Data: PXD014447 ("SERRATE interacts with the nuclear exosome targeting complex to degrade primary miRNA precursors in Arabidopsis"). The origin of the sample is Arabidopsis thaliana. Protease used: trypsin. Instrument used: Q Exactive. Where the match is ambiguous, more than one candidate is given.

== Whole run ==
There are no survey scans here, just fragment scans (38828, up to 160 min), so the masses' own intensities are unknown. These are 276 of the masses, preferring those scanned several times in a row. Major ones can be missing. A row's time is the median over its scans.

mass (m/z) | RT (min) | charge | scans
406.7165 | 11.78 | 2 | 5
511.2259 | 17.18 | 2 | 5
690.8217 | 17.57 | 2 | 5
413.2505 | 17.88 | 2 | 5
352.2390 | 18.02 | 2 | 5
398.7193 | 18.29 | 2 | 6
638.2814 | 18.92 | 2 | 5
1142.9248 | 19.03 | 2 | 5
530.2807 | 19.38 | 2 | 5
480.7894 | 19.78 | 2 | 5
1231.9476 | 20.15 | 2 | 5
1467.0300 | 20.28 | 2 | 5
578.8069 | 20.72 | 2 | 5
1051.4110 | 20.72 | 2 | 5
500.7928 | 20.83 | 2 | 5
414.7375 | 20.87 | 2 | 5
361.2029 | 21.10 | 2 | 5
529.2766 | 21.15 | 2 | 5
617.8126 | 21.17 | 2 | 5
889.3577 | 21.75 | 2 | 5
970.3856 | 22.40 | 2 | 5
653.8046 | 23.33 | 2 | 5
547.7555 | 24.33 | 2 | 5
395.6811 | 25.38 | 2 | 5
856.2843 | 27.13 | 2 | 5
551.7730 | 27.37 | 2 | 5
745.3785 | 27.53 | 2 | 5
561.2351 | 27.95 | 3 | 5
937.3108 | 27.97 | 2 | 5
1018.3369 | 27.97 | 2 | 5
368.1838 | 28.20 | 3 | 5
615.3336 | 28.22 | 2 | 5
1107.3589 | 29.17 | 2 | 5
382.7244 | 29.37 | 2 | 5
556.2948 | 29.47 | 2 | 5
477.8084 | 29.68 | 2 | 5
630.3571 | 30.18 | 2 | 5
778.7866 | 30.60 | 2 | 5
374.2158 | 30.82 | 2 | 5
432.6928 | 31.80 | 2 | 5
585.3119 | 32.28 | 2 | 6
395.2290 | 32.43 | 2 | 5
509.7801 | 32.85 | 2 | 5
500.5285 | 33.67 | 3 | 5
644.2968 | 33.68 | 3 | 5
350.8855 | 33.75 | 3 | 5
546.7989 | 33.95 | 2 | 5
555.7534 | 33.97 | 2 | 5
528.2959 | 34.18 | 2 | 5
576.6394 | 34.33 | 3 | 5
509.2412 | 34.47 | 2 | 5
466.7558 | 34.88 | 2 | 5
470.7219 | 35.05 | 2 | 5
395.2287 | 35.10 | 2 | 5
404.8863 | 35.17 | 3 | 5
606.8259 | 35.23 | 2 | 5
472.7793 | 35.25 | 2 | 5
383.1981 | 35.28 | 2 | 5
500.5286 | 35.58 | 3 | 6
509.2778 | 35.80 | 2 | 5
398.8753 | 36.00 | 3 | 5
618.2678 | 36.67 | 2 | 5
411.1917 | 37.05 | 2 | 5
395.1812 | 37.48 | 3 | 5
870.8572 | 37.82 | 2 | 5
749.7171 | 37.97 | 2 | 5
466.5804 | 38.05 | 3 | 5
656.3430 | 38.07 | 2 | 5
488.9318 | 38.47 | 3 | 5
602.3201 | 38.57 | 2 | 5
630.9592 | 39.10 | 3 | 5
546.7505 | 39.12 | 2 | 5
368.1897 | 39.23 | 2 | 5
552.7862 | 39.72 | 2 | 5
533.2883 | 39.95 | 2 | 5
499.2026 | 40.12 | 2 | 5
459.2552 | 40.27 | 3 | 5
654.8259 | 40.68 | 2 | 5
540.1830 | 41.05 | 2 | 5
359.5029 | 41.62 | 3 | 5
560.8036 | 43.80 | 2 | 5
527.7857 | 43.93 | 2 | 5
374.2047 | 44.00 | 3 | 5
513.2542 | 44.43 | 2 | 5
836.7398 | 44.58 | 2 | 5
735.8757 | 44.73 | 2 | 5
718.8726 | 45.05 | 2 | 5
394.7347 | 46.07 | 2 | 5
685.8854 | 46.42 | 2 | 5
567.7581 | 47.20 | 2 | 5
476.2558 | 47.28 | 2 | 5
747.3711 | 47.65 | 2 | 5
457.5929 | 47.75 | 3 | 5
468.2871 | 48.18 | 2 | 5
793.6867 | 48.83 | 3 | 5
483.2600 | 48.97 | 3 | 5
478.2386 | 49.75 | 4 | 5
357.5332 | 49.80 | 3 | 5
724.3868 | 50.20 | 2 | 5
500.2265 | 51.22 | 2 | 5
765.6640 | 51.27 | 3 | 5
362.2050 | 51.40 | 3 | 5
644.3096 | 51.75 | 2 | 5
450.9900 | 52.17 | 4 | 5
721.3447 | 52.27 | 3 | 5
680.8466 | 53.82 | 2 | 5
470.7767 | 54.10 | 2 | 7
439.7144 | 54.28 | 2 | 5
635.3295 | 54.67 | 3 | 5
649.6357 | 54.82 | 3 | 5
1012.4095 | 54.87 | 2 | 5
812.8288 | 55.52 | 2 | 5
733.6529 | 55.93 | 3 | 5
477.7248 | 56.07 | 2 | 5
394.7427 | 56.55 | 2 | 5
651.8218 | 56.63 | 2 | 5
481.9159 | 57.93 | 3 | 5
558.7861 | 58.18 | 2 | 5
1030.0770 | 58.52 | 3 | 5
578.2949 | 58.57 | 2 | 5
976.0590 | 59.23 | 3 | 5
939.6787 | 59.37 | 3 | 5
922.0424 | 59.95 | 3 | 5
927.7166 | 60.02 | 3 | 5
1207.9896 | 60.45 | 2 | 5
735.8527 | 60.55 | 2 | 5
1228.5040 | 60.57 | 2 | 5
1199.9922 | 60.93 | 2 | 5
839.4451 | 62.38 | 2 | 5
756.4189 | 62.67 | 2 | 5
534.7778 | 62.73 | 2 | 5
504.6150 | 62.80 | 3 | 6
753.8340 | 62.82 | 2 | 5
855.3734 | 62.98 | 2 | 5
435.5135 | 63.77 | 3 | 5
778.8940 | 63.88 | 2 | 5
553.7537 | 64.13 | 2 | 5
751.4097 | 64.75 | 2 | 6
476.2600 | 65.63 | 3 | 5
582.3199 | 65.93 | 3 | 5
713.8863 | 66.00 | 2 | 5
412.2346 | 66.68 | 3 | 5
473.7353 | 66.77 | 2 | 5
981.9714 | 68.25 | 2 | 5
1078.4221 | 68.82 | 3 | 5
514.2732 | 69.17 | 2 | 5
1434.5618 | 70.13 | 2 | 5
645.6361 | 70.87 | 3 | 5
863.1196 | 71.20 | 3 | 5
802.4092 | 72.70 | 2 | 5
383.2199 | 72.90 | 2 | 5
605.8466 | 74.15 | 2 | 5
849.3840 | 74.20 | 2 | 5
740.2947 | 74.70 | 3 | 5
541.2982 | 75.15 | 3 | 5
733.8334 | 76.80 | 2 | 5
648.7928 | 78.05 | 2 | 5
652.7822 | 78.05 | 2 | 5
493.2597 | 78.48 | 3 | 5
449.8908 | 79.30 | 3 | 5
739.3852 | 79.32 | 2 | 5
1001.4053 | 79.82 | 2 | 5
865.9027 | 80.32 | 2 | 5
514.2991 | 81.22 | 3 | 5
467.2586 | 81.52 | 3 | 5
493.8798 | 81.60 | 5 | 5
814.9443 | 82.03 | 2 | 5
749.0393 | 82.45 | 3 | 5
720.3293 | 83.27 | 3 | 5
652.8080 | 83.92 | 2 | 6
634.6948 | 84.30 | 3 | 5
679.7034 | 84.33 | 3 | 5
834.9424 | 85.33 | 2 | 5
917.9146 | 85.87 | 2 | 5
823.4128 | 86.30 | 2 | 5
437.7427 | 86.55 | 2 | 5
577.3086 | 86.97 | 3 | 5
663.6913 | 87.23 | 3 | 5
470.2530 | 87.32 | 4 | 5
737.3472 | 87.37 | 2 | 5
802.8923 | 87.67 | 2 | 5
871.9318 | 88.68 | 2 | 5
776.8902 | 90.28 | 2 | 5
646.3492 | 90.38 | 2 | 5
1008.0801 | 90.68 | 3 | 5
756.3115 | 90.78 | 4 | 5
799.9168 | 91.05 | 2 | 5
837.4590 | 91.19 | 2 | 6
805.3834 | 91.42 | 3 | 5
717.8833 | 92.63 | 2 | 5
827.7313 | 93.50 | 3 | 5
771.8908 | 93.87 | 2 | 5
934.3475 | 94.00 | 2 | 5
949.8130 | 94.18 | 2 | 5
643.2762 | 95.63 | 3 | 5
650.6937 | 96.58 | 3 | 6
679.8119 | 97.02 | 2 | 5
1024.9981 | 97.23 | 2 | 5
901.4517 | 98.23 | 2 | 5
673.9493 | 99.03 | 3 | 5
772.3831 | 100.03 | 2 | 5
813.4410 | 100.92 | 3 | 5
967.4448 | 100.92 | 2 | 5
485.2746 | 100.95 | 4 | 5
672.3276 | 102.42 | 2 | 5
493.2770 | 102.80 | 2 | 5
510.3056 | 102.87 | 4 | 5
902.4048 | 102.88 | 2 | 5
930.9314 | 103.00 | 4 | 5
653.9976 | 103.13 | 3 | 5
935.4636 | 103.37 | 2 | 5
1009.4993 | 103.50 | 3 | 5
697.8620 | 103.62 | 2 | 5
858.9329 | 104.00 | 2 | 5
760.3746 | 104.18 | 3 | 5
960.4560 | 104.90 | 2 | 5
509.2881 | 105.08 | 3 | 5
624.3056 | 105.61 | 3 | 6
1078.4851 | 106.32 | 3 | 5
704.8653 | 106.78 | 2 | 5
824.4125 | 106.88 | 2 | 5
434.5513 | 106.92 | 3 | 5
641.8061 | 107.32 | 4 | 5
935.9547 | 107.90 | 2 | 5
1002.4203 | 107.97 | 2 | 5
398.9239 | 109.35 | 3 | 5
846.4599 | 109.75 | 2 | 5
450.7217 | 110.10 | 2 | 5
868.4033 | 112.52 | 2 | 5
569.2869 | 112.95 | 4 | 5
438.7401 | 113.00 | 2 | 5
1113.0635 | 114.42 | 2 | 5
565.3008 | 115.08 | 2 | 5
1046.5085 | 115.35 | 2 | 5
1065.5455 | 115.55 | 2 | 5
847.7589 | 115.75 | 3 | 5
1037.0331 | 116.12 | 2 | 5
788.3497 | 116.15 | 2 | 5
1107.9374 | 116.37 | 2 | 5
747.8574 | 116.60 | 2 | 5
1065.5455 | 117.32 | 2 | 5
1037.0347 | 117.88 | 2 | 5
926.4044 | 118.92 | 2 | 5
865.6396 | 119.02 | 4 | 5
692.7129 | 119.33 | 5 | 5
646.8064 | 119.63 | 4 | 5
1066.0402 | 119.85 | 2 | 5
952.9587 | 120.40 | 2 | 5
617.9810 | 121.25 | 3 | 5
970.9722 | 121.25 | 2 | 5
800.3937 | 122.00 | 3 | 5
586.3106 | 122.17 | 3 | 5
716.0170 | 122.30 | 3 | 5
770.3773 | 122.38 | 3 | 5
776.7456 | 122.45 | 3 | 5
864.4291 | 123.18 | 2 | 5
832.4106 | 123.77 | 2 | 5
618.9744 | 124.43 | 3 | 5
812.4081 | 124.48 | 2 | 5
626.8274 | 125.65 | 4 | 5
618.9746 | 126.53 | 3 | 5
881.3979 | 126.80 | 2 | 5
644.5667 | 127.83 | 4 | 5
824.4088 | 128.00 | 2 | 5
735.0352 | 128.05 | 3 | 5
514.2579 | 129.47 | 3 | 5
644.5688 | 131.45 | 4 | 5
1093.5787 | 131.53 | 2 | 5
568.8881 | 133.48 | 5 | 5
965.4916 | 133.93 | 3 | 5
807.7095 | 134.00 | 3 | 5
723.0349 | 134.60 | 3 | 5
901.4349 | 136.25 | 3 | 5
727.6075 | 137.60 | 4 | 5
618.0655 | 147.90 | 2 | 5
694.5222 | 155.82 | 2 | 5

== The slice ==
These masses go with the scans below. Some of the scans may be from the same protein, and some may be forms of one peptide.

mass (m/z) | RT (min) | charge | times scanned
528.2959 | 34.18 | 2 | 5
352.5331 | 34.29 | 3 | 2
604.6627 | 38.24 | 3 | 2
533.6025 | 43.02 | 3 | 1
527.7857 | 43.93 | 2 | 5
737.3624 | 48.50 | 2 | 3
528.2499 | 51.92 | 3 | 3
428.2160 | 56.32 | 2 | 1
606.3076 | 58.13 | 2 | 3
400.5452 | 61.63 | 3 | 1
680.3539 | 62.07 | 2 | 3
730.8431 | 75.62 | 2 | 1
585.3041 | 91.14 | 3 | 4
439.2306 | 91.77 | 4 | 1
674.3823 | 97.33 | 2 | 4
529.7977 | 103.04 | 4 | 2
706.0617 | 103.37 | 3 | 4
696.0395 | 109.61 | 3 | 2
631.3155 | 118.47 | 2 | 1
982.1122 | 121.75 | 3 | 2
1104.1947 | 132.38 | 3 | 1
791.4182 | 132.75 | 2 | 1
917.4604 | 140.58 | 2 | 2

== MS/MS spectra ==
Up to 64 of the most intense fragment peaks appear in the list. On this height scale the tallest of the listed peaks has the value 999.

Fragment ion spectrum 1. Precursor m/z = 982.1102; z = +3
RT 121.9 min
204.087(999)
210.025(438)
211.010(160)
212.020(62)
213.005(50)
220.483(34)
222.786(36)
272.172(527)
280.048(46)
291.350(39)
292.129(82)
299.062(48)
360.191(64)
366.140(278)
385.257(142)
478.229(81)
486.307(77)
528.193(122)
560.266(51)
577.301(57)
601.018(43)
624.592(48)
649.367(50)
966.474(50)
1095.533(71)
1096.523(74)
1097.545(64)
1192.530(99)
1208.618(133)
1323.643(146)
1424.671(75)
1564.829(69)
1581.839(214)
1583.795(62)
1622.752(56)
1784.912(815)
Top candidate: SVYQVLENYTLPR with an N-glycan of about 1362 Da, composition not settled
P(correct): 90%
Could also be: none in contention
Identified fragments: y2 +PR at 272.172 | y3 +L at 385.257 | y4 +T at 486.307 | y5 +Y at 649.367 | b4 at 478.229 | b5 +V at 577.301 | b9 at 1096.523 | b5-NH3 at 560.266 | ox HexNAc at 204.087 | ox HexHexNAc at 366.140 | ox Hex2HexNAc at 528.193 | Y0 at 1581.839 | Y1 at 1784.912 | YQ internal at 292.129

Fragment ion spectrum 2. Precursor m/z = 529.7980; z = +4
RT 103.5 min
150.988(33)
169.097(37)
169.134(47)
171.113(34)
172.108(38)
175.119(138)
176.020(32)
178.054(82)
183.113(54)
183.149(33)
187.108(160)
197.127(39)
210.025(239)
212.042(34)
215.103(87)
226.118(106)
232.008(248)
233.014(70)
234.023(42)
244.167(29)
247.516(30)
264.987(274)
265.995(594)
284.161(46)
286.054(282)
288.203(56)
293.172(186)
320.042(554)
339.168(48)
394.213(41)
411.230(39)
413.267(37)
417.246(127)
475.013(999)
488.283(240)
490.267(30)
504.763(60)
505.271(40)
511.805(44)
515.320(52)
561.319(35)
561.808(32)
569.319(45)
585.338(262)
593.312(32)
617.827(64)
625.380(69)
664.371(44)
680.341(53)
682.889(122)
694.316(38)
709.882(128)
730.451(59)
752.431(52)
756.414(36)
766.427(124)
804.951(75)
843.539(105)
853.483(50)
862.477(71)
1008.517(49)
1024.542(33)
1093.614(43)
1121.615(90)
Top candidate: GKPQPPFDQVRPALPALER
P(correct): 99%
Could also be: none in contention
Identified fragments: y1 +R at 175.119 | y3 +LE at 417.246 | y4 +A at 488.283 | y5 +P at 585.338 | y5++ at 293.172 | y9++ at 511.805 | y11++ +QV at 625.380 | y12++ +D at 682.889 | y13++ +F at 756.414 | y14++ +P at 804.951 | y15++ +P at 853.483 | y15+++ at 569.319 | b4 at 411.230 | b13++ at 709.882 | b14++ +L at 766.427 | y5-H2O++ at 284.161 | y7-NH3 at 752.431 | b2-NH3 at 169.097 | b4-NH3 at 394.213

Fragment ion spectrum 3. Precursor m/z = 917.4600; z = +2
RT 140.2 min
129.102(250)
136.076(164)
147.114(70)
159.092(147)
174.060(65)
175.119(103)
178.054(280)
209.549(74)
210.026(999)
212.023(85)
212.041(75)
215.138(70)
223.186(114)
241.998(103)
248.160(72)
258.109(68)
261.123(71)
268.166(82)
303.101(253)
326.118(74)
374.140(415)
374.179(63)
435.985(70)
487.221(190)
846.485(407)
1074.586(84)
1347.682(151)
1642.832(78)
Top candidate: (+42.01)-MEAIDSAIDPLRDFAK
P(correct): 90%
Could also be: none in contention
Identified fragments: y1 +K at 147.114 | y7 at 846.485 | y9 +ID at 1074.586 | y12 +DSA at 1347.682 | b1 +(+42.01)-M at 174.060 | b2 +E at 303.101 | b3 +A at 374.140 | b4 +I at 487.221 | y1-H2O at 129.102 | y15-H2O at 1642.832

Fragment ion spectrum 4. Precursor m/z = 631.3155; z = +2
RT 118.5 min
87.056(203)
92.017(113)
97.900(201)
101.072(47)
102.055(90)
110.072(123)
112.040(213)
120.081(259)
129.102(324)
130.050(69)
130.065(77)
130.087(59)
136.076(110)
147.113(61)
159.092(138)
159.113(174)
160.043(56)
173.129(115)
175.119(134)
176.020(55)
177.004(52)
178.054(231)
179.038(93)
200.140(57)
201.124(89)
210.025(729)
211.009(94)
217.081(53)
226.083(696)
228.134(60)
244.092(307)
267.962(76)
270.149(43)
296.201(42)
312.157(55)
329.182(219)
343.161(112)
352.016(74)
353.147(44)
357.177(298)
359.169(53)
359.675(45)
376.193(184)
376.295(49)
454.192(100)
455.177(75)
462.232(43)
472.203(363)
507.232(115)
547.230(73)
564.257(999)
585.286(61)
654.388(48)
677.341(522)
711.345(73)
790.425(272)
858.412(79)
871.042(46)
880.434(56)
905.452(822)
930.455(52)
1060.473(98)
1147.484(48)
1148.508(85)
Top candidate: (+42.01)-SNIDLIGMSNR
P(correct): 99%
Could also be: none in contention
Identified fragments: y1 +R at 175.119 | y3 +SN at 376.193 | y4 +M at 507.232 | y5 +G at 564.257 | y6 +I at 677.341 | y7 +L at 790.425 | y8 +D at 905.452 | b1 +(+42.01)-S at 130.050 | b2 +N at 244.092 | b3 +I at 357.177 | b4 +D at 472.203 | b5 +L at 585.286 | y3-NH3 at 359.169 | y5-NH3 at 547.230 | b2-H2O at 226.083 | b4-H2O at 454.192 | b4-NH3 at 455.177 | a1 at 102.055 | a3 at 329.182 | NI-CO internal at 200.140 | NI internal at 228.134 | NID internal at 343.161 | immonium N at 87.056

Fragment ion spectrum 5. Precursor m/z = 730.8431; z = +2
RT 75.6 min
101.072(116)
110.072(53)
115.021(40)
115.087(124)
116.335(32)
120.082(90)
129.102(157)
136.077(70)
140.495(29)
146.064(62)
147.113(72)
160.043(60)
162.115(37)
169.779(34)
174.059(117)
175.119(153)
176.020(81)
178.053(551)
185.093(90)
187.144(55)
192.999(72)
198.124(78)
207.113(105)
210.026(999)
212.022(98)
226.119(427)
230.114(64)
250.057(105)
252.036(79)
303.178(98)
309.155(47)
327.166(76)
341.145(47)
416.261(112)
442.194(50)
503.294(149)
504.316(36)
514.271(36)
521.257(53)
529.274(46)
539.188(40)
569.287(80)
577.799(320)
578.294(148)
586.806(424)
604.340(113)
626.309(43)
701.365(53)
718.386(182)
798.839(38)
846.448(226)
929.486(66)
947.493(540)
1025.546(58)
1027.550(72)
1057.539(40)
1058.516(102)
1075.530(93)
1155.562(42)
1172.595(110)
Top candidate: (+42.01)-MDPQTQNTSLQR
P(correct): 99%
Could also be: none in contention
Identified fragments: y1 +R at 175.119 | y2 +Q at 303.178 | y3 +L at 416.261 | y4 +S at 503.294 | y5 +T at 604.340 | y6 +N at 718.386 | y7 +Q at 846.448 | y8 +T at 947.493 | y10 +PQ at 1172.595 | y10++ at 586.806 | b1 +(+42.01)-M at 174.059 | y6-NH3 at 701.365 | y8-H2O at 929.486 | y9-H2O at 1057.539 | y9-NH3 at 1058.516 | y9-H2O++ at 529.274 | y10-H2O++ at 577.799 | y10-NH3++ at 578.294 | a1 at 146.064 | PQ-CO internal at 198.124 | PQ internal at 226.119 | QT internal at 230.114 | PQT-H2O internal at 309.155 | PQT internal at 327.166 | DPQ internal at 341.145 | DPQT internal at 442.194 | immonium Q at 101.072

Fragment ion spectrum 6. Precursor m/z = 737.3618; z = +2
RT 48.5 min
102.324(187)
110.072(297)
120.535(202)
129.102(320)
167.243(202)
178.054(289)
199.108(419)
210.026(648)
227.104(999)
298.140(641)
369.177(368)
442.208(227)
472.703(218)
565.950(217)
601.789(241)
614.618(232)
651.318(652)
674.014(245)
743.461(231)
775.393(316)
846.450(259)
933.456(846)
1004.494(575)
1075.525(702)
Top candidate: ATPEAASADAAAQTAK
P(correct): 90%
Could also be: none in contention
Identified fragments: y8 at 775.393 | y10 +SA at 933.456 | y11 +A at 1004.494 | y12 +A at 1075.525 | y14++ +PE at 651.318 | y1-H2O at 129.102 | PEA internal at 298.140 | PEAA internal at 369.177

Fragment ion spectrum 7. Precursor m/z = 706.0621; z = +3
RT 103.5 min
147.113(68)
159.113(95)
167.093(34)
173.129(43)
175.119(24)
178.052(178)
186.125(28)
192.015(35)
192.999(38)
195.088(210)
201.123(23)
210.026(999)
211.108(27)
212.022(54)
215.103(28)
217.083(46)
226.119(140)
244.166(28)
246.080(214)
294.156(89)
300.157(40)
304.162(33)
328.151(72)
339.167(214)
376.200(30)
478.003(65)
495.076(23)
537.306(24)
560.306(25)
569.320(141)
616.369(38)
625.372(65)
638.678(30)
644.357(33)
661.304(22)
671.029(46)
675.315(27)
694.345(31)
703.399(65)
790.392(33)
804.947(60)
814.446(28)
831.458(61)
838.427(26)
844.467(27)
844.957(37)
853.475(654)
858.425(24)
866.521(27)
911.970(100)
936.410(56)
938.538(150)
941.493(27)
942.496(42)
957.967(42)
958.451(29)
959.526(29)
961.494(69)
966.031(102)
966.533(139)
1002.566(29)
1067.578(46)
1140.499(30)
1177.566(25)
The same neutral mass as scan 2, at another charge and at about the same time. Shared peaks include that scan's y1, y11++, y14++ and y15++.
Top candidate: GKPQPPFDQVRPALPALER
P(correct): 90%
Could also be: none in contention
Identified fragments: y1 +R at 175.119 | y2 +E at 304.162 | y8 at 866.521 | y11++ +QVR at 625.372 | y14++ +PFD at 804.947 | y15++ +P at 853.475 | y17++ +PQ at 966.031 | y17+++ at 644.357 | b2 +GK at 186.125 | y11-H2O++ at 616.369 | y15-H2O++ at 844.467 | y15-NH3++ at 844.957 | y17++ isotope at 966.533

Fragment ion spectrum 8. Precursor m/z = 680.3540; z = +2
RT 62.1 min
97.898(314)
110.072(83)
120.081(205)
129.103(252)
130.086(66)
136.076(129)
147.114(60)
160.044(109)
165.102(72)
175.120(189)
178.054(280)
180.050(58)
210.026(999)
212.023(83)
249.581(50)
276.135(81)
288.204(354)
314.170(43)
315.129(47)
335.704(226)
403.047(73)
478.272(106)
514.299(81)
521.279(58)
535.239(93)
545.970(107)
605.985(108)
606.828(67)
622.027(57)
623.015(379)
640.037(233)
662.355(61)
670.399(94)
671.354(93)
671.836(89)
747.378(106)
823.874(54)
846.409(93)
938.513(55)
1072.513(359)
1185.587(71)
Top candidate: FQEAVDRPEIR
P(correct): 99%
Could also be: none in contention
Identified fragments: y1 +R at 175.120 | y2 +I at 288.204 | y4 +PE at 514.299 | y5 +R at 670.399 | y5++ at 335.704 | y8++ +AVD at 478.272 | y10++ +QE at 606.828 | b2 +FQ at 276.135 | b7 at 846.409 | b9 +PE at 1072.513 | b10 +I at 1185.587 | y8-NH3 at 938.513 | parent-H2O++ at 671.354 | parent-NH3++ at 671.836 | immonium F at 120.081

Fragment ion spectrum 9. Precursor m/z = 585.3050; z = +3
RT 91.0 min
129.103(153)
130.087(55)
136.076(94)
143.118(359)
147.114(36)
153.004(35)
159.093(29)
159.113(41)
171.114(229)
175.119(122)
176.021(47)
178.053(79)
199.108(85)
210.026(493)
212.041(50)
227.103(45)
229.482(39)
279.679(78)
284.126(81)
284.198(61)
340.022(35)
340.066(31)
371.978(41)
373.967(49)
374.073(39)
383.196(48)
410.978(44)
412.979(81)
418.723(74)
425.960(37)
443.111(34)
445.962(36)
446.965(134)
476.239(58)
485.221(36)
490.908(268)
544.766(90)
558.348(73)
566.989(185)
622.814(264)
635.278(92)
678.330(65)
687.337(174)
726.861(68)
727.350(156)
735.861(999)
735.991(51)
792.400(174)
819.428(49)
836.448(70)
Top candidate: GILPEGVHDYDLNRR
P(correct): 99%
Could also be: none in contention
Identified fragments: y1 +R at 175.119 | y4 +LNR at 558.348 | y4++ at 279.679 | y6 +YD at 836.448 | y6++ at 418.723 | y7++ +D at 476.239 | y8++ +H at 544.766 | y10++ +GV at 622.814 | y11++ +E at 687.337 | y12++ +P at 735.861 | y12+++ at 490.908 | y13++ +L at 792.400 | b2 +GI at 171.114 | b3 +L at 284.198 | y11-H2O++ at 678.330 | y12-H2O++ at 726.861 | y12-NH3++ at 727.350 | a2 at 143.118 | PE-CO internal at 199.108 | PE internal at 227.103 | PEG internal at 284.126 | PEGV internal at 383.196 | PEGVHD internal at 635.278 | immonium Y at 136.076

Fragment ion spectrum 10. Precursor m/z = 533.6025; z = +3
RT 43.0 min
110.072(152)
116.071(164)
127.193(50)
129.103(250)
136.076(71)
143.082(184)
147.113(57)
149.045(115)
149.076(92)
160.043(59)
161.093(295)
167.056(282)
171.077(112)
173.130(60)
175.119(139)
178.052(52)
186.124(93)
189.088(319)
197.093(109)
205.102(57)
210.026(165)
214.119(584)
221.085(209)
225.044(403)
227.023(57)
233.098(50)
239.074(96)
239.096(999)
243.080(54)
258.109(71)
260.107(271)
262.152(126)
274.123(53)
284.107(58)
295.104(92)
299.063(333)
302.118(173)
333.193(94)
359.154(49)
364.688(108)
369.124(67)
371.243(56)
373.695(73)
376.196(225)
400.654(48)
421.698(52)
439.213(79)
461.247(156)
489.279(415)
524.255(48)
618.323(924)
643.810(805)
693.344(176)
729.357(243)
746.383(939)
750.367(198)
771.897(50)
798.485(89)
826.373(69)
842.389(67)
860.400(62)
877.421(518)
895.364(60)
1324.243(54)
Top candidate: VNVPGRDTPSDAQSR
P(correct): 90%
Could also be: none in contention
Identified fragments: y1 +R at 175.119 | y2 +S at 262.152 | y4 +AQ at 461.247 | y12++ at 643.810 | y13++ +V at 693.344 | y14++ +N at 750.367 | b2 +VN at 214.119 | b2-NH3 at 197.093 | a2 at 186.124
Likely co-fragmented peptide: STMQELNSR (2+, m/z 533.25): b2 at 189.088 | y3 at 376.196 | y4 at 489.279 | y5 at 618.323 | y6 at 746.383 | y7 at 877.421

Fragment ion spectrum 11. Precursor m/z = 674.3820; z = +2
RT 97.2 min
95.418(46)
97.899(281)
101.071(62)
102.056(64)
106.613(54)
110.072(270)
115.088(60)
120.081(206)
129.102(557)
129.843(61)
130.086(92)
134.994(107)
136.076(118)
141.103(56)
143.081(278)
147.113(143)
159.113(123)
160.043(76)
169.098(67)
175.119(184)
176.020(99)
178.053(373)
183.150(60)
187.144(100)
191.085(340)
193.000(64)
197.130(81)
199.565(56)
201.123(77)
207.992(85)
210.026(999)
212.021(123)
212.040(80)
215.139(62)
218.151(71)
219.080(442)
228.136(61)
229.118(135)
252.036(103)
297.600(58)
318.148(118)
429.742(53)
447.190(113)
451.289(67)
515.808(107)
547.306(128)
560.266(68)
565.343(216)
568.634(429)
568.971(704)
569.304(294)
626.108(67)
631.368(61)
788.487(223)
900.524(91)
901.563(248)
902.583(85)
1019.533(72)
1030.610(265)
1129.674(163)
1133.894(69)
Top candidate: SMVELLKVETAK
P(correct): 99%
Could also be: none in contention
Identified fragments: y1 +K at 147.113 | y2 +A at 218.151 | y5 +VET at 547.306 | y7 +LK at 788.487 | y8 +L at 901.563 | y8++ at 451.289 | y9 +E at 1030.610 | y9++ at 515.808 | y10 +V at 1129.674 | y10++ at 565.343 | b2 +SM at 219.080 | b3 +V at 318.148 | b4 +E at 447.190 | b5 +L at 560.266 | b8 +LKV at 900.524 | y1-H2O at 129.102 | y1-NH3 at 130.086 | y2-NH3 at 201.123 | a2 at 191.085 | immonium E at 102.056

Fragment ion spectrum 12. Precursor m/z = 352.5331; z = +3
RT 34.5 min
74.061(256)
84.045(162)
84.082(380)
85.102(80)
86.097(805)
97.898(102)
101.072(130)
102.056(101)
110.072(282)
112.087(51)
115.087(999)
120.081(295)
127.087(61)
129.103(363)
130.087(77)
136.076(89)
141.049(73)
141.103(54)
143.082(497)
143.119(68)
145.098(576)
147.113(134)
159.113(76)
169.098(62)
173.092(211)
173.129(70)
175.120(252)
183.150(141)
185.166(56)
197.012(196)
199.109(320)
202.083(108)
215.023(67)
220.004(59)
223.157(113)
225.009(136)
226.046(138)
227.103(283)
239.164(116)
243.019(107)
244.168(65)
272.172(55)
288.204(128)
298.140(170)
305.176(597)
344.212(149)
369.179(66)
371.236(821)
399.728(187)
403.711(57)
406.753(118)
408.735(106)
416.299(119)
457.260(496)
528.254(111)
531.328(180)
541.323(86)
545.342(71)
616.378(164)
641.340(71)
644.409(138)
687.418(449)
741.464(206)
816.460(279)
Top candidate: AAPEAAEKLR
P(correct): 99%
Could also be: none in contention
Identified fragments: y1 +R at 175.120 | y2 +L at 288.204 | y3 +K at 416.299 | y4 +E at 545.342 | y5 +A at 616.378 | y6 +A at 687.418 | y6++ at 344.212 | y7 +E at 816.460 | y7++ at 408.735 | y8++ +P at 457.260 | y8+++ at 305.176 | b2 +AA at 143.082 | b4 +PE at 369.179 | y7-H2O++ at 399.728 | a2 at 115.087 | APE internal at 298.140 | immonium E-H2O at 84.045 | immonium K-NH3 at 84.082 | immonium L/I at 86.097 | immonium E at 102.056 | immonium R-NH3 at 112.087

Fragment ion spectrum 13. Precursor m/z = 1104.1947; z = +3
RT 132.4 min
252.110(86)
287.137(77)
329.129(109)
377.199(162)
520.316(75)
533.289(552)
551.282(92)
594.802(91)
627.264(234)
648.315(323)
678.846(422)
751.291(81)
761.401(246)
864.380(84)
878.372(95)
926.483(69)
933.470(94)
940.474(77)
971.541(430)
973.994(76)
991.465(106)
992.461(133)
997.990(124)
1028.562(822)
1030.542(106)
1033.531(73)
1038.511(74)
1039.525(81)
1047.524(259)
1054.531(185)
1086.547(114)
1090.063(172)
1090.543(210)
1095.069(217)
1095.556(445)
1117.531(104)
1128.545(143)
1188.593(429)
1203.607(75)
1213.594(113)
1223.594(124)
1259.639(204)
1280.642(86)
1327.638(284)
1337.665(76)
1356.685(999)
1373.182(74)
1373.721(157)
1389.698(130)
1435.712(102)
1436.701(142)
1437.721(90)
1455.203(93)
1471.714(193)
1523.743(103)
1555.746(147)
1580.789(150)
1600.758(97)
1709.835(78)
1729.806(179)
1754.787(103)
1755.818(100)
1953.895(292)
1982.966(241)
Top candidate: AQSDYADIVIHNPGVEEDPAC(+57.02)GPLIDGVAMR picked at isotope +1
P(correct): 99%
Could also be: none in contention
Identified fragments: y3 +AMR at 377.199 | y5 +GV at 533.289 | y6 +D at 648.315 | y7 +I at 761.401 | y9 +PL at 971.541 | y10 +G at 1028.562 | y11 +C(+57.02) at 1188.593 | y11++ at 594.802 | y12 +A at 1259.639 | y13 +P at 1356.685 | y13++ at 678.846 | y14 +D at 1471.714 | y15 +E at 1600.758 | y16 +E at 1729.806 | y19 +PGV at 1982.966 | y21++ +HN at 1117.531 | y23++ +VI at 1223.594 | y25++ +DI at 1337.665 | y26++ +A at 1373.182 | y29++ +SDY at 1555.746 | b3 +AQS at 287.137 | b7 at 751.291 | b8 +I at 864.380 | b11 +VIH at 1213.594 | b12 +N at 1327.638 | b15 +PGV at 1580.789 | b16 +E at 1709.835 | b18 +ED at 1953.895 | HN internal at 252.110 | PAC(+57.02) internal at 329.129 | PGVEED internal at 627.264

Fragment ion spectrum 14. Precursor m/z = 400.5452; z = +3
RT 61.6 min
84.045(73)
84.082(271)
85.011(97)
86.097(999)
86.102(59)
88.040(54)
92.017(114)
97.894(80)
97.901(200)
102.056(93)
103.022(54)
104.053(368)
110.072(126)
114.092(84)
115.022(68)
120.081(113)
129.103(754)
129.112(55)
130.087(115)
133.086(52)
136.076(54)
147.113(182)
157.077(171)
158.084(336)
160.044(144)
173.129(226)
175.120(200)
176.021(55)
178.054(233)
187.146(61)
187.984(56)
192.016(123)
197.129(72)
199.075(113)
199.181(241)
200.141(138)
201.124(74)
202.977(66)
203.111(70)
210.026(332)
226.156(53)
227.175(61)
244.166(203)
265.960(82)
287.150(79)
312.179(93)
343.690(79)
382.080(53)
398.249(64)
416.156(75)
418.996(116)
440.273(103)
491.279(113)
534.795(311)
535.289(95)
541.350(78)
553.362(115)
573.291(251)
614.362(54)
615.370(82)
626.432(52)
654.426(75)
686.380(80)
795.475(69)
Top candidate: MSGEELLKHR
P(correct): 99%
Could also be: none in contention
Identified fragments: y1 +R at 175.120 | y2 +H at 312.179 | y3 +K at 440.273 | y4 +L at 553.362 | y6++ +EL at 398.249 | y8++ +GE at 491.279 | y9++ +S at 534.795 | immonium E-H2O at 84.045 | immonium K-NH3 at 84.082 | immonium L/I at 86.097 | immonium E at 102.056 | immonium M at 104.053 | immonium H at 110.072

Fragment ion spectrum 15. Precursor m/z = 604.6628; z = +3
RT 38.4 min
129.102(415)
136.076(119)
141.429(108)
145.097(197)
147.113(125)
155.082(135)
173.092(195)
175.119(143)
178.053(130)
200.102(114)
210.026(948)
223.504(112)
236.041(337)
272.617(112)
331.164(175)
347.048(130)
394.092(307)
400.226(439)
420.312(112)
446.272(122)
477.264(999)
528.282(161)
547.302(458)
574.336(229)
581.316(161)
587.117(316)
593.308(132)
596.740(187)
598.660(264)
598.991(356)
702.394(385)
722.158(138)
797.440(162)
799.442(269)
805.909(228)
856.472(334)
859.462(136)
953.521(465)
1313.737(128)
Top candidate: ATGGNKTKTPGPGAQSALR
P(correct): 90%
Could also be: none in contention
Identified fragments: y1 +R at 175.119 | y4 +SAL at 446.272 | y5 +Q at 574.336 | y7 +GA at 702.394 | y8 +P at 799.442 | y8++ at 400.226 | y9 +G at 856.472 | y10 +P at 953.521 | y10++ at 477.264 | y17+++ at 547.302 | b2 +AT at 173.092 | b9 at 859.462 | b2-H2O at 155.082 | a2 at 145.097 | parent-H2O+++ at 598.660 | parent-NH3+++ at 598.991 | AQ internal at 200.102

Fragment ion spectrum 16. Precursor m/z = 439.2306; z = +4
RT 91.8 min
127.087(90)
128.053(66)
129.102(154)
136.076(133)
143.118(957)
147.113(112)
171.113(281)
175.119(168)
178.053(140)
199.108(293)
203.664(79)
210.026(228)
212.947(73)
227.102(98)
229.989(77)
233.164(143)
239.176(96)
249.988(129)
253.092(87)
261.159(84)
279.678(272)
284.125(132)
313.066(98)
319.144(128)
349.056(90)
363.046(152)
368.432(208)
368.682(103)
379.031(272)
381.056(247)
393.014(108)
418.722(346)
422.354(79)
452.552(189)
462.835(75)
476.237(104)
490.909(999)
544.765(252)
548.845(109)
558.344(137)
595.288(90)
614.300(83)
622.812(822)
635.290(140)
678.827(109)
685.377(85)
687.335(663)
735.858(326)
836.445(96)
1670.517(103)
The same neutral mass as scan 9, at another charge. The peaks in common include that scan's y6, y6++, y7++, y8++, y10++, y11++, y12++ and y12+++.
Top candidate: GILPEGVHDYDLNRR
P(correct): 99%
Could also be: none in contention
Identified fragments: y1 +R at 175.119 | y4 +LNR at 558.344 | y4++ at 279.678 | y6 +YD at 836.445 | y6++ at 418.722 | y7++ +D at 476.237 | y8++ +H at 544.765 | y10++ +GV at 622.812 | y11++ +E at 687.335 | y12++ +P at 735.858 | y12+++ at 490.909 | y12++++ at 368.432 | b2 +GI at 171.113 | y10-NH3++ at 614.300 | a2 at 143.118 | PE-CO internal at 199.108 | PE internal at 227.102 | HD internal at 253.092 | PEG internal at 284.125 | immonium Y at 136.076 | y12++++ isotope at 368.682

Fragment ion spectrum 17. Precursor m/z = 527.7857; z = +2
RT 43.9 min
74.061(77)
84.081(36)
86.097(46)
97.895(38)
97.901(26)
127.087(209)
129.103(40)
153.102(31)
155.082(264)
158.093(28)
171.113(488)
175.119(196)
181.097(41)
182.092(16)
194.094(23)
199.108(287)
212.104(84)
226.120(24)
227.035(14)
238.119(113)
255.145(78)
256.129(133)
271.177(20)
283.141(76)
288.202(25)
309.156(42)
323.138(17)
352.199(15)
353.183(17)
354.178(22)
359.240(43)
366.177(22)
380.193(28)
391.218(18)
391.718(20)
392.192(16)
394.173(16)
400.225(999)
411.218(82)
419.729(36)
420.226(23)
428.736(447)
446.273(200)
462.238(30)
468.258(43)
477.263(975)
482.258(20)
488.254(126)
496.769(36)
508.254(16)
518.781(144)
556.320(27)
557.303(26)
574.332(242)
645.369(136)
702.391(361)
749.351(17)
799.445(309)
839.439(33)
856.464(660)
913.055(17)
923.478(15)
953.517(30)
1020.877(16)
Against scan 15, the neutral mass is about 757.41 Da lighter. The peaks in common include scan 15's y4, y5, y7, y8, y8++, y9, y10 and y10++.
Top candidate: TPGPGAQSALR
P(correct): 99%
Could also be: none in contention
Identified fragments: y1 +R at 175.119 | y2 +L at 288.202 | y3 +A at 359.240 | y4 +S at 446.273 | y5 +Q at 574.332 | y6 +A at 645.369 | y7 +G at 702.391 | y8 +P at 799.445 | y8++ at 400.225 | y9 +G at 856.464 | y9++ at 428.736 | y10 +P at 953.517 | y10++ at 477.263 | b2 +TP at 199.108 | b3 +G at 256.129 | b4 +P at 353.183 | y1-NH3 at 158.093 | y2-NH3 at 271.177 | y5-H2O at 556.320 | y5-NH3 at 557.303 | y8-H2O++ at 391.218 | y9-NH3 at 839.439 | y9-H2O++ at 419.729 | y9-NH3++ at 420.226 | y10-H2O++ at 468.258 | b2-H2O at 181.097 | b3-H2O at 238.119 | b5-H2O at 392.192 | a1 at 74.061 | a2 at 171.113 | parent-H2O++ at 518.781 | PG-CO internal at 127.087 | PG internal at 155.082 | GPG internal at 212.104 | PGA internal at 226.120 | GPGA internal at 283.141 | PGPG internal at 309.156 | PGAQ internal at 354.178 | PGPGA internal at 380.193 | PGPGAQ internal at 508.254 | immonium L/I at 86.097

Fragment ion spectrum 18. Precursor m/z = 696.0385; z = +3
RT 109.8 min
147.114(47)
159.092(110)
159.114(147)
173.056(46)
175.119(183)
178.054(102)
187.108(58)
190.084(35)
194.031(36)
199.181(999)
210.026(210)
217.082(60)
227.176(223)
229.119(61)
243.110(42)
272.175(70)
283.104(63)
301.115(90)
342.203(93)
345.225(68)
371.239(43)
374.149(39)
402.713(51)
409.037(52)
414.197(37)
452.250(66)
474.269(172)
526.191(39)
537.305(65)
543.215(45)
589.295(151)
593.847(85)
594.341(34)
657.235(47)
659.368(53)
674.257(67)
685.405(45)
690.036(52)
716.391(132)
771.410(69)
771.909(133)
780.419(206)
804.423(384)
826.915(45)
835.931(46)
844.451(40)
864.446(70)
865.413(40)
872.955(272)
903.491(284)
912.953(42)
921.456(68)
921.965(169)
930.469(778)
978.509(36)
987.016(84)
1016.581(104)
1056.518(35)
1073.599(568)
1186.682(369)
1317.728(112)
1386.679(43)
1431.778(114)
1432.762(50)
Top candidate: LIDGQQNMLGLVSKDEAVR
P(correct): 99%
Could also be: none in contention
Identified fragments: y1 +R at 175.119 | y3 +AV at 345.225 | y4 +E at 474.269 | y5 +D at 589.295 | y7 +SK at 804.423 | y7++ at 402.713 | y8 +V at 903.491 | y8++ at 452.250 | y9 +L at 1016.581 | y10 +G at 1073.599 | y10++ at 537.305 | y11 +L at 1186.682 | y11++ at 593.847 | y12 +M at 1317.728 | y12++ at 659.368 | y13 +N at 1431.778 | y13++ at 716.391 | y14++ +Q at 780.419 | y15++ +Q at 844.451 | y16++ +G at 872.955 | y17++ +D at 930.469 | y18++ +I at 987.016 | b2 +LI at 227.176 | b3 +D at 342.203 | y14-H2O++ at 771.410 | y14-NH3++ at 771.909 | y15-NH3++ at 835.931 | y16-NH3++ at 864.446 | y17-H2O++ at 921.456 | y17-NH3++ at 921.965 | y18-NH3++ at 978.509 | a2 at 199.181 | parent-H2O+++ at 690.036 | VS-CO internal at 159.114 | DG internal at 173.056 | VS internal at 187.108 | ID internal at 229.119 | QN internal at 243.110 | DGQ internal at 301.115 | QNM internal at 374.149 | IDGQ internal at 414.197

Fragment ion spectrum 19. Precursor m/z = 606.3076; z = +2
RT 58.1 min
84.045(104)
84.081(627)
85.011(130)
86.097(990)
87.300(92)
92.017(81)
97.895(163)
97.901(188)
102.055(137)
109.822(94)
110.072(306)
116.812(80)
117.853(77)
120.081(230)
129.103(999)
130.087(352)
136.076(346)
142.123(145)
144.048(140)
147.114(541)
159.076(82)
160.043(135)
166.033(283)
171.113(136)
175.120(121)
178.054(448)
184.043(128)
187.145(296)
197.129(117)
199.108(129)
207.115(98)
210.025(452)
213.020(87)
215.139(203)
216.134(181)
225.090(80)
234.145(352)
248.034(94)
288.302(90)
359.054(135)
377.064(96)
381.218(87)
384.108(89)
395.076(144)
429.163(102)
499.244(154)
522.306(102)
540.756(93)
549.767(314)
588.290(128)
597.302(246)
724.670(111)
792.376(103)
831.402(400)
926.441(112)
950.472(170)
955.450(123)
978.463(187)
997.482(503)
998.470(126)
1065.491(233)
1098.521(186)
Top candidate: LTAMREEFSK
P(correct): 99%
Could also be: none in contention
Identified fragments: y1 +K at 147.114 | y2 +S at 234.145 | y3 +F at 381.218 | y7 at 926.441 | y8 +A at 997.482 | y8++ at 499.244 | y9 +T at 1098.521 | y9++ at 549.767 | b2 +LT at 215.139 | b7 at 831.402 | b8 +F at 978.463 | b9 +S at 1065.491 | y1-H2O at 129.103 | y1-NH3 at 130.087 | y2-H2O at 216.134 | y9-H2O++ at 540.756 | b2-H2O at 197.129 | a2 at 187.145 | a8 at 950.472 | parent-H2O++ at 597.302 | immonium E-H2O at 84.045 | immonium K-NH3 at 84.081 | immonium L/I at 86.097 | immonium E at 102.055 | immonium F at 120.081

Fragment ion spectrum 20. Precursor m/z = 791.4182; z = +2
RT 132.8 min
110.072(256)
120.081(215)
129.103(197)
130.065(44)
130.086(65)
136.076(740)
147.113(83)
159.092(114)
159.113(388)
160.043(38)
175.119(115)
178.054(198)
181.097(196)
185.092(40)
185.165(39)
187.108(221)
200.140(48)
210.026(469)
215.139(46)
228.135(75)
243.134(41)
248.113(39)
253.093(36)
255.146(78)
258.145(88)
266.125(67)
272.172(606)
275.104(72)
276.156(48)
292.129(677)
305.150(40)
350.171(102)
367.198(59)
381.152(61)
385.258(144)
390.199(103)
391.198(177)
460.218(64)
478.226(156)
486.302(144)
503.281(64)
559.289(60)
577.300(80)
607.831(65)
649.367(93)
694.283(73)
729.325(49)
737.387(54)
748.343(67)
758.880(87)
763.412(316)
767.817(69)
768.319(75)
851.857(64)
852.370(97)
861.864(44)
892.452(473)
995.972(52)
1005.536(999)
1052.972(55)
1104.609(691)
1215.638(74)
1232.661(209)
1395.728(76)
Top candidate: SVYQVLENYTLPR
P(correct): 99%
Could also be: none in contention
Identified fragments: y1 +R at 175.119 | y2 +P at 272.172 | y3 +L at 385.258 | y4 +T at 486.302 | y5 +Y at 649.367 | y6 +N at 763.412 | y7 +E at 892.452 | y8 +L at 1005.536 | y9 +V at 1104.609 | y10 +Q at 1232.661 | y11 +Y at 1395.728 | b2 +SV at 187.108 | b3 +Y at 350.171 | b4 +Q at 478.226 | b5 +V at 577.300 | y2-NH3 at 255.146 | y10-NH3 at 1215.638 | y10-H2O++ at 607.831 | b4-H2O at 460.218 | b5-H2O at 559.289 | a2 at 159.113 | QV-CO internal at 200.140 | TL internal at 215.139 | QV internal at 228.135 | LE internal at 243.134 | YQ internal at 292.129 | VYQ internal at 391.198 | immonium Y at 136.076
Likely co-fragmented peptide: AGHDYDGGRDLDDFVSFINEK (3+, m/z 790.69): y1 at 147.113 | b3 at 266.125 | y2 at 276.156 | b4 at 381.152 | y3 at 390.199 | y4 at 503.281 | y6 at 737.387

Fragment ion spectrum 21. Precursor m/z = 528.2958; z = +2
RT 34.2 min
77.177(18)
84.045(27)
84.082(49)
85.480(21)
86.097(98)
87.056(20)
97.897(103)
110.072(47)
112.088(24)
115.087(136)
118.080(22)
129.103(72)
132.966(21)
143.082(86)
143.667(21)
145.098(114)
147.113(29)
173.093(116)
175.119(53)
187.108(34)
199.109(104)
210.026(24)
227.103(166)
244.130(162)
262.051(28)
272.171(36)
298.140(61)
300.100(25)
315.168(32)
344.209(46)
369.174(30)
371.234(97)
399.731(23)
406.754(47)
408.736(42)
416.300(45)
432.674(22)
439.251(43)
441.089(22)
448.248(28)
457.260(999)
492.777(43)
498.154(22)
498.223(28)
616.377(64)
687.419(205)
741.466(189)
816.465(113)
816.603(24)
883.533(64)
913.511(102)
Same neutral mass as scan 12, in a different charge state and at about the same time. Recurring here: that scan's y1, y3, y5, y6, y6++, y7, y7++ and y8++.
Top candidate: AAPEAAEKLR
P(correct): 99%
Could also be: none in contention
Identified fragments: y1 +R at 175.119 | y3 +KL at 416.300 | y5 +AE at 616.377 | y6 +A at 687.419 | y6++ at 344.209 | y7 +E at 816.465 | y7++ at 408.736 | y8 +P at 913.511 | y8++ at 457.260 | y9++ +A at 492.777 | b2 +AA at 143.082 | b4 +PE at 369.174 | y7-H2O++ at 399.731 | y8-H2O++ at 448.248 | a2 at 115.087 | PE-CO internal at 199.109 | PE internal at 227.103 | APE internal at 298.140 | PEAAE internal at 498.223 | immonium E-H2O at 84.045 | immonium K-NH3 at 84.082 | immonium L/I at 86.097 | immonium R-NH3 at 112.088
Likely co-fragmented peptide: TAAAPIERVK (2+, m/z 528.31): y1 at 147.113 | b2 at 173.093 | b3 at 244.130 | b4 at 315.168 | y6 at 741.466 | y8 at 883.533

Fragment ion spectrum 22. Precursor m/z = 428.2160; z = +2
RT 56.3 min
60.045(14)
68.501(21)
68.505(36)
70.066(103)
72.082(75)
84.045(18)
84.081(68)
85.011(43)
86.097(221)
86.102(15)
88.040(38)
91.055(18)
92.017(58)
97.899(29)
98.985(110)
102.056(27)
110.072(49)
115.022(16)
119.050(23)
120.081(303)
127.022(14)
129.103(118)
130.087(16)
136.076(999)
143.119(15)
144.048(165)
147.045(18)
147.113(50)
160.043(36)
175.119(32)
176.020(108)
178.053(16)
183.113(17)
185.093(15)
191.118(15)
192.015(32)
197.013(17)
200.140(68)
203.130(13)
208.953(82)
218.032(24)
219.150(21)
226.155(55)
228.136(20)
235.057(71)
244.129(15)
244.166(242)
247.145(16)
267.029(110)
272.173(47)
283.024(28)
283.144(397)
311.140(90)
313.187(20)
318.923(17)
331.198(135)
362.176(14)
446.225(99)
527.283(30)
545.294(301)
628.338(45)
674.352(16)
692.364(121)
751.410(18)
Top candidate: YFVDSPK
P(correct): 99%
Could also be: none in contention
Identified fragments: y1 +K at 147.113 | y2 +P at 244.166 | y3 +S at 331.198 | y4 +D at 446.225 | y5 +V at 545.294 | y6 +F at 692.364 | b2 +YF at 311.140 | y1-H2O at 129.103 | y1-NH3 at 130.087 | y2-H2O at 226.155 | y3-H2O at 313.187 | y5-H2O at 527.283 | y6-H2O at 674.352 | a2 at 283.144 | SP internal at 185.093 | FV-CO internal at 219.150 | FV internal at 247.145 | immonium S at 60.045 | immonium P at 70.066 | immonium V at 72.082 | immonium K-NH3 at 84.081 | immonium D at 88.040 | immonium F at 120.081 | immonium Y at 136.076

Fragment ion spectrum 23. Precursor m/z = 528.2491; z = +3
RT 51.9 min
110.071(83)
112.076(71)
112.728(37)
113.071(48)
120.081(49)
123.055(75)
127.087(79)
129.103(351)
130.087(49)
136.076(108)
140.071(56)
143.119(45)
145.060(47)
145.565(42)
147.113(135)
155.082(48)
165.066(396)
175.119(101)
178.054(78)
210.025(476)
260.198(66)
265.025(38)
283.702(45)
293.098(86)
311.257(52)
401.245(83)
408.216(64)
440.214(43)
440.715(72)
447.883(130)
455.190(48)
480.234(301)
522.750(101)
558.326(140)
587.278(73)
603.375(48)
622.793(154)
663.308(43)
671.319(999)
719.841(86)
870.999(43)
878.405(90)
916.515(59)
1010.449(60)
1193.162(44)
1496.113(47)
Top candidate: SGPPAEGGDRWGSGPR
P(correct): 90%
Could also be: none in contention
Identified fragments: y1 +R at 175.119 | y7++ at 408.216 | y10++ +GGD at 522.750 | y11++ +E at 587.278 | y12++ +A at 622.793 | y13++ +P at 671.319 | y13+++ at 447.883 | y14++ +P at 719.841 | y14+++ at 480.234 | b2 +SG at 145.060

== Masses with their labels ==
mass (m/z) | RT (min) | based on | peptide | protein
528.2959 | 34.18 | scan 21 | AAPEAAEKLR | CAC3
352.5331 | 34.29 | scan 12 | AAPEAAEKLR | CAC3
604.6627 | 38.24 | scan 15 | ATGGNKTKTPGPGAQSALR | RPS14B (or a close relative)
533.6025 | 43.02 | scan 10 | VNVPGRDTPSDAQSR | SEC8
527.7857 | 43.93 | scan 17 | TPGPGAQSALR | RPS14B (or a close relative)
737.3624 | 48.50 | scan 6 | ATPEAASADAAAQTAK | SEC8
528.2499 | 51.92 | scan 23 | SGPPAEGGDRWGSGPR | TIF3A1
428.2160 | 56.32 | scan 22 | YFVDSPK | Uncharacterized protein (F4HXM8)
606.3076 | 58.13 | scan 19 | LTAMREEFSK | CAC3
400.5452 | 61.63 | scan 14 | MSGEELLKHR | CAC3
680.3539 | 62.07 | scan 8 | FQEAVDRPEIR | CAC3
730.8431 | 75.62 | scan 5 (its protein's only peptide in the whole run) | (+42.01)-MDPQTQNTSLQR | MED11 (rests on one peptide)
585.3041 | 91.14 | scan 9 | GILPEGVHDYDLNRR | Uncharacterized protein (F4HXM8)
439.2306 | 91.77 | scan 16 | GILPEGVHDYDLNRR | Uncharacterized protein (F4HXM8)
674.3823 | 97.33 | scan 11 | SMVELLKVETAK | CAC3
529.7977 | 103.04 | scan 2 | GKPQPPFDQVRPALPALER | IMPA2
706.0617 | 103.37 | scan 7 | GKPQPPFDQVRPALPALER | IMPA2
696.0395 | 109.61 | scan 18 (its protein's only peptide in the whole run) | LIDGQQNMLGLVSKDEAVR | IF3-2 (rests on one peptide)
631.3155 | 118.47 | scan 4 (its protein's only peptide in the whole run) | (+42.01)-SNIDLIGMSNR | PVA11 (rests on one peptide)
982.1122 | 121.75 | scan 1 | SVYQVLENYTLPR, glycosylated (about 1362 Da of glycan, composition uncertain) | Uncharacterized protein (F4HXM8)
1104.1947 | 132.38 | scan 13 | AQSDYADIVIHNPGVEEDPAC(+57.02)GPLIDGVAMR picked at isotope +1 | BDX
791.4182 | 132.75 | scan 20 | SVYQVLENYTLPR | Uncharacterized protein (F4HXM8)
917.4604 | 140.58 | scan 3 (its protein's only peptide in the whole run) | (+42.01)-MEAIDSAIDPLRDFAK | SEC61G3 (rests on one peptide)

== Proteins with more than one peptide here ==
- Scans 1, 9, 16, 20 and 22: 3 peptides of Uncharacterized protein (At1g02813, F4HXM8). These scans cover residues 24-51 and 129-135 of its 149 residues.
- Scans 6 and 10: 2 peptides of Exocyst complex component SEC8 (SEC8, Q93YU5). These scans cover residues 528-543 and 1032-1046 of its 1053 residues.
- Scans 8, 11, 12, 14, 19 and 21: 5 peptides of Acetyl-coenzyme A carboxylase carboxyl transferase subunit alpha, chloroplastic (CAC3, Q9LD43). These scans cover residues 332-341, 389-398, 491-500, 566-576 and 674-685 of its 769 residues.
- Scans 15 and 17: 2 peptides of Small ribosomal subunit protein uS11y (RPS14B, Q9CAX6). These scans cover residues 98-116 of its 150 residues. Each could also come from a close relative.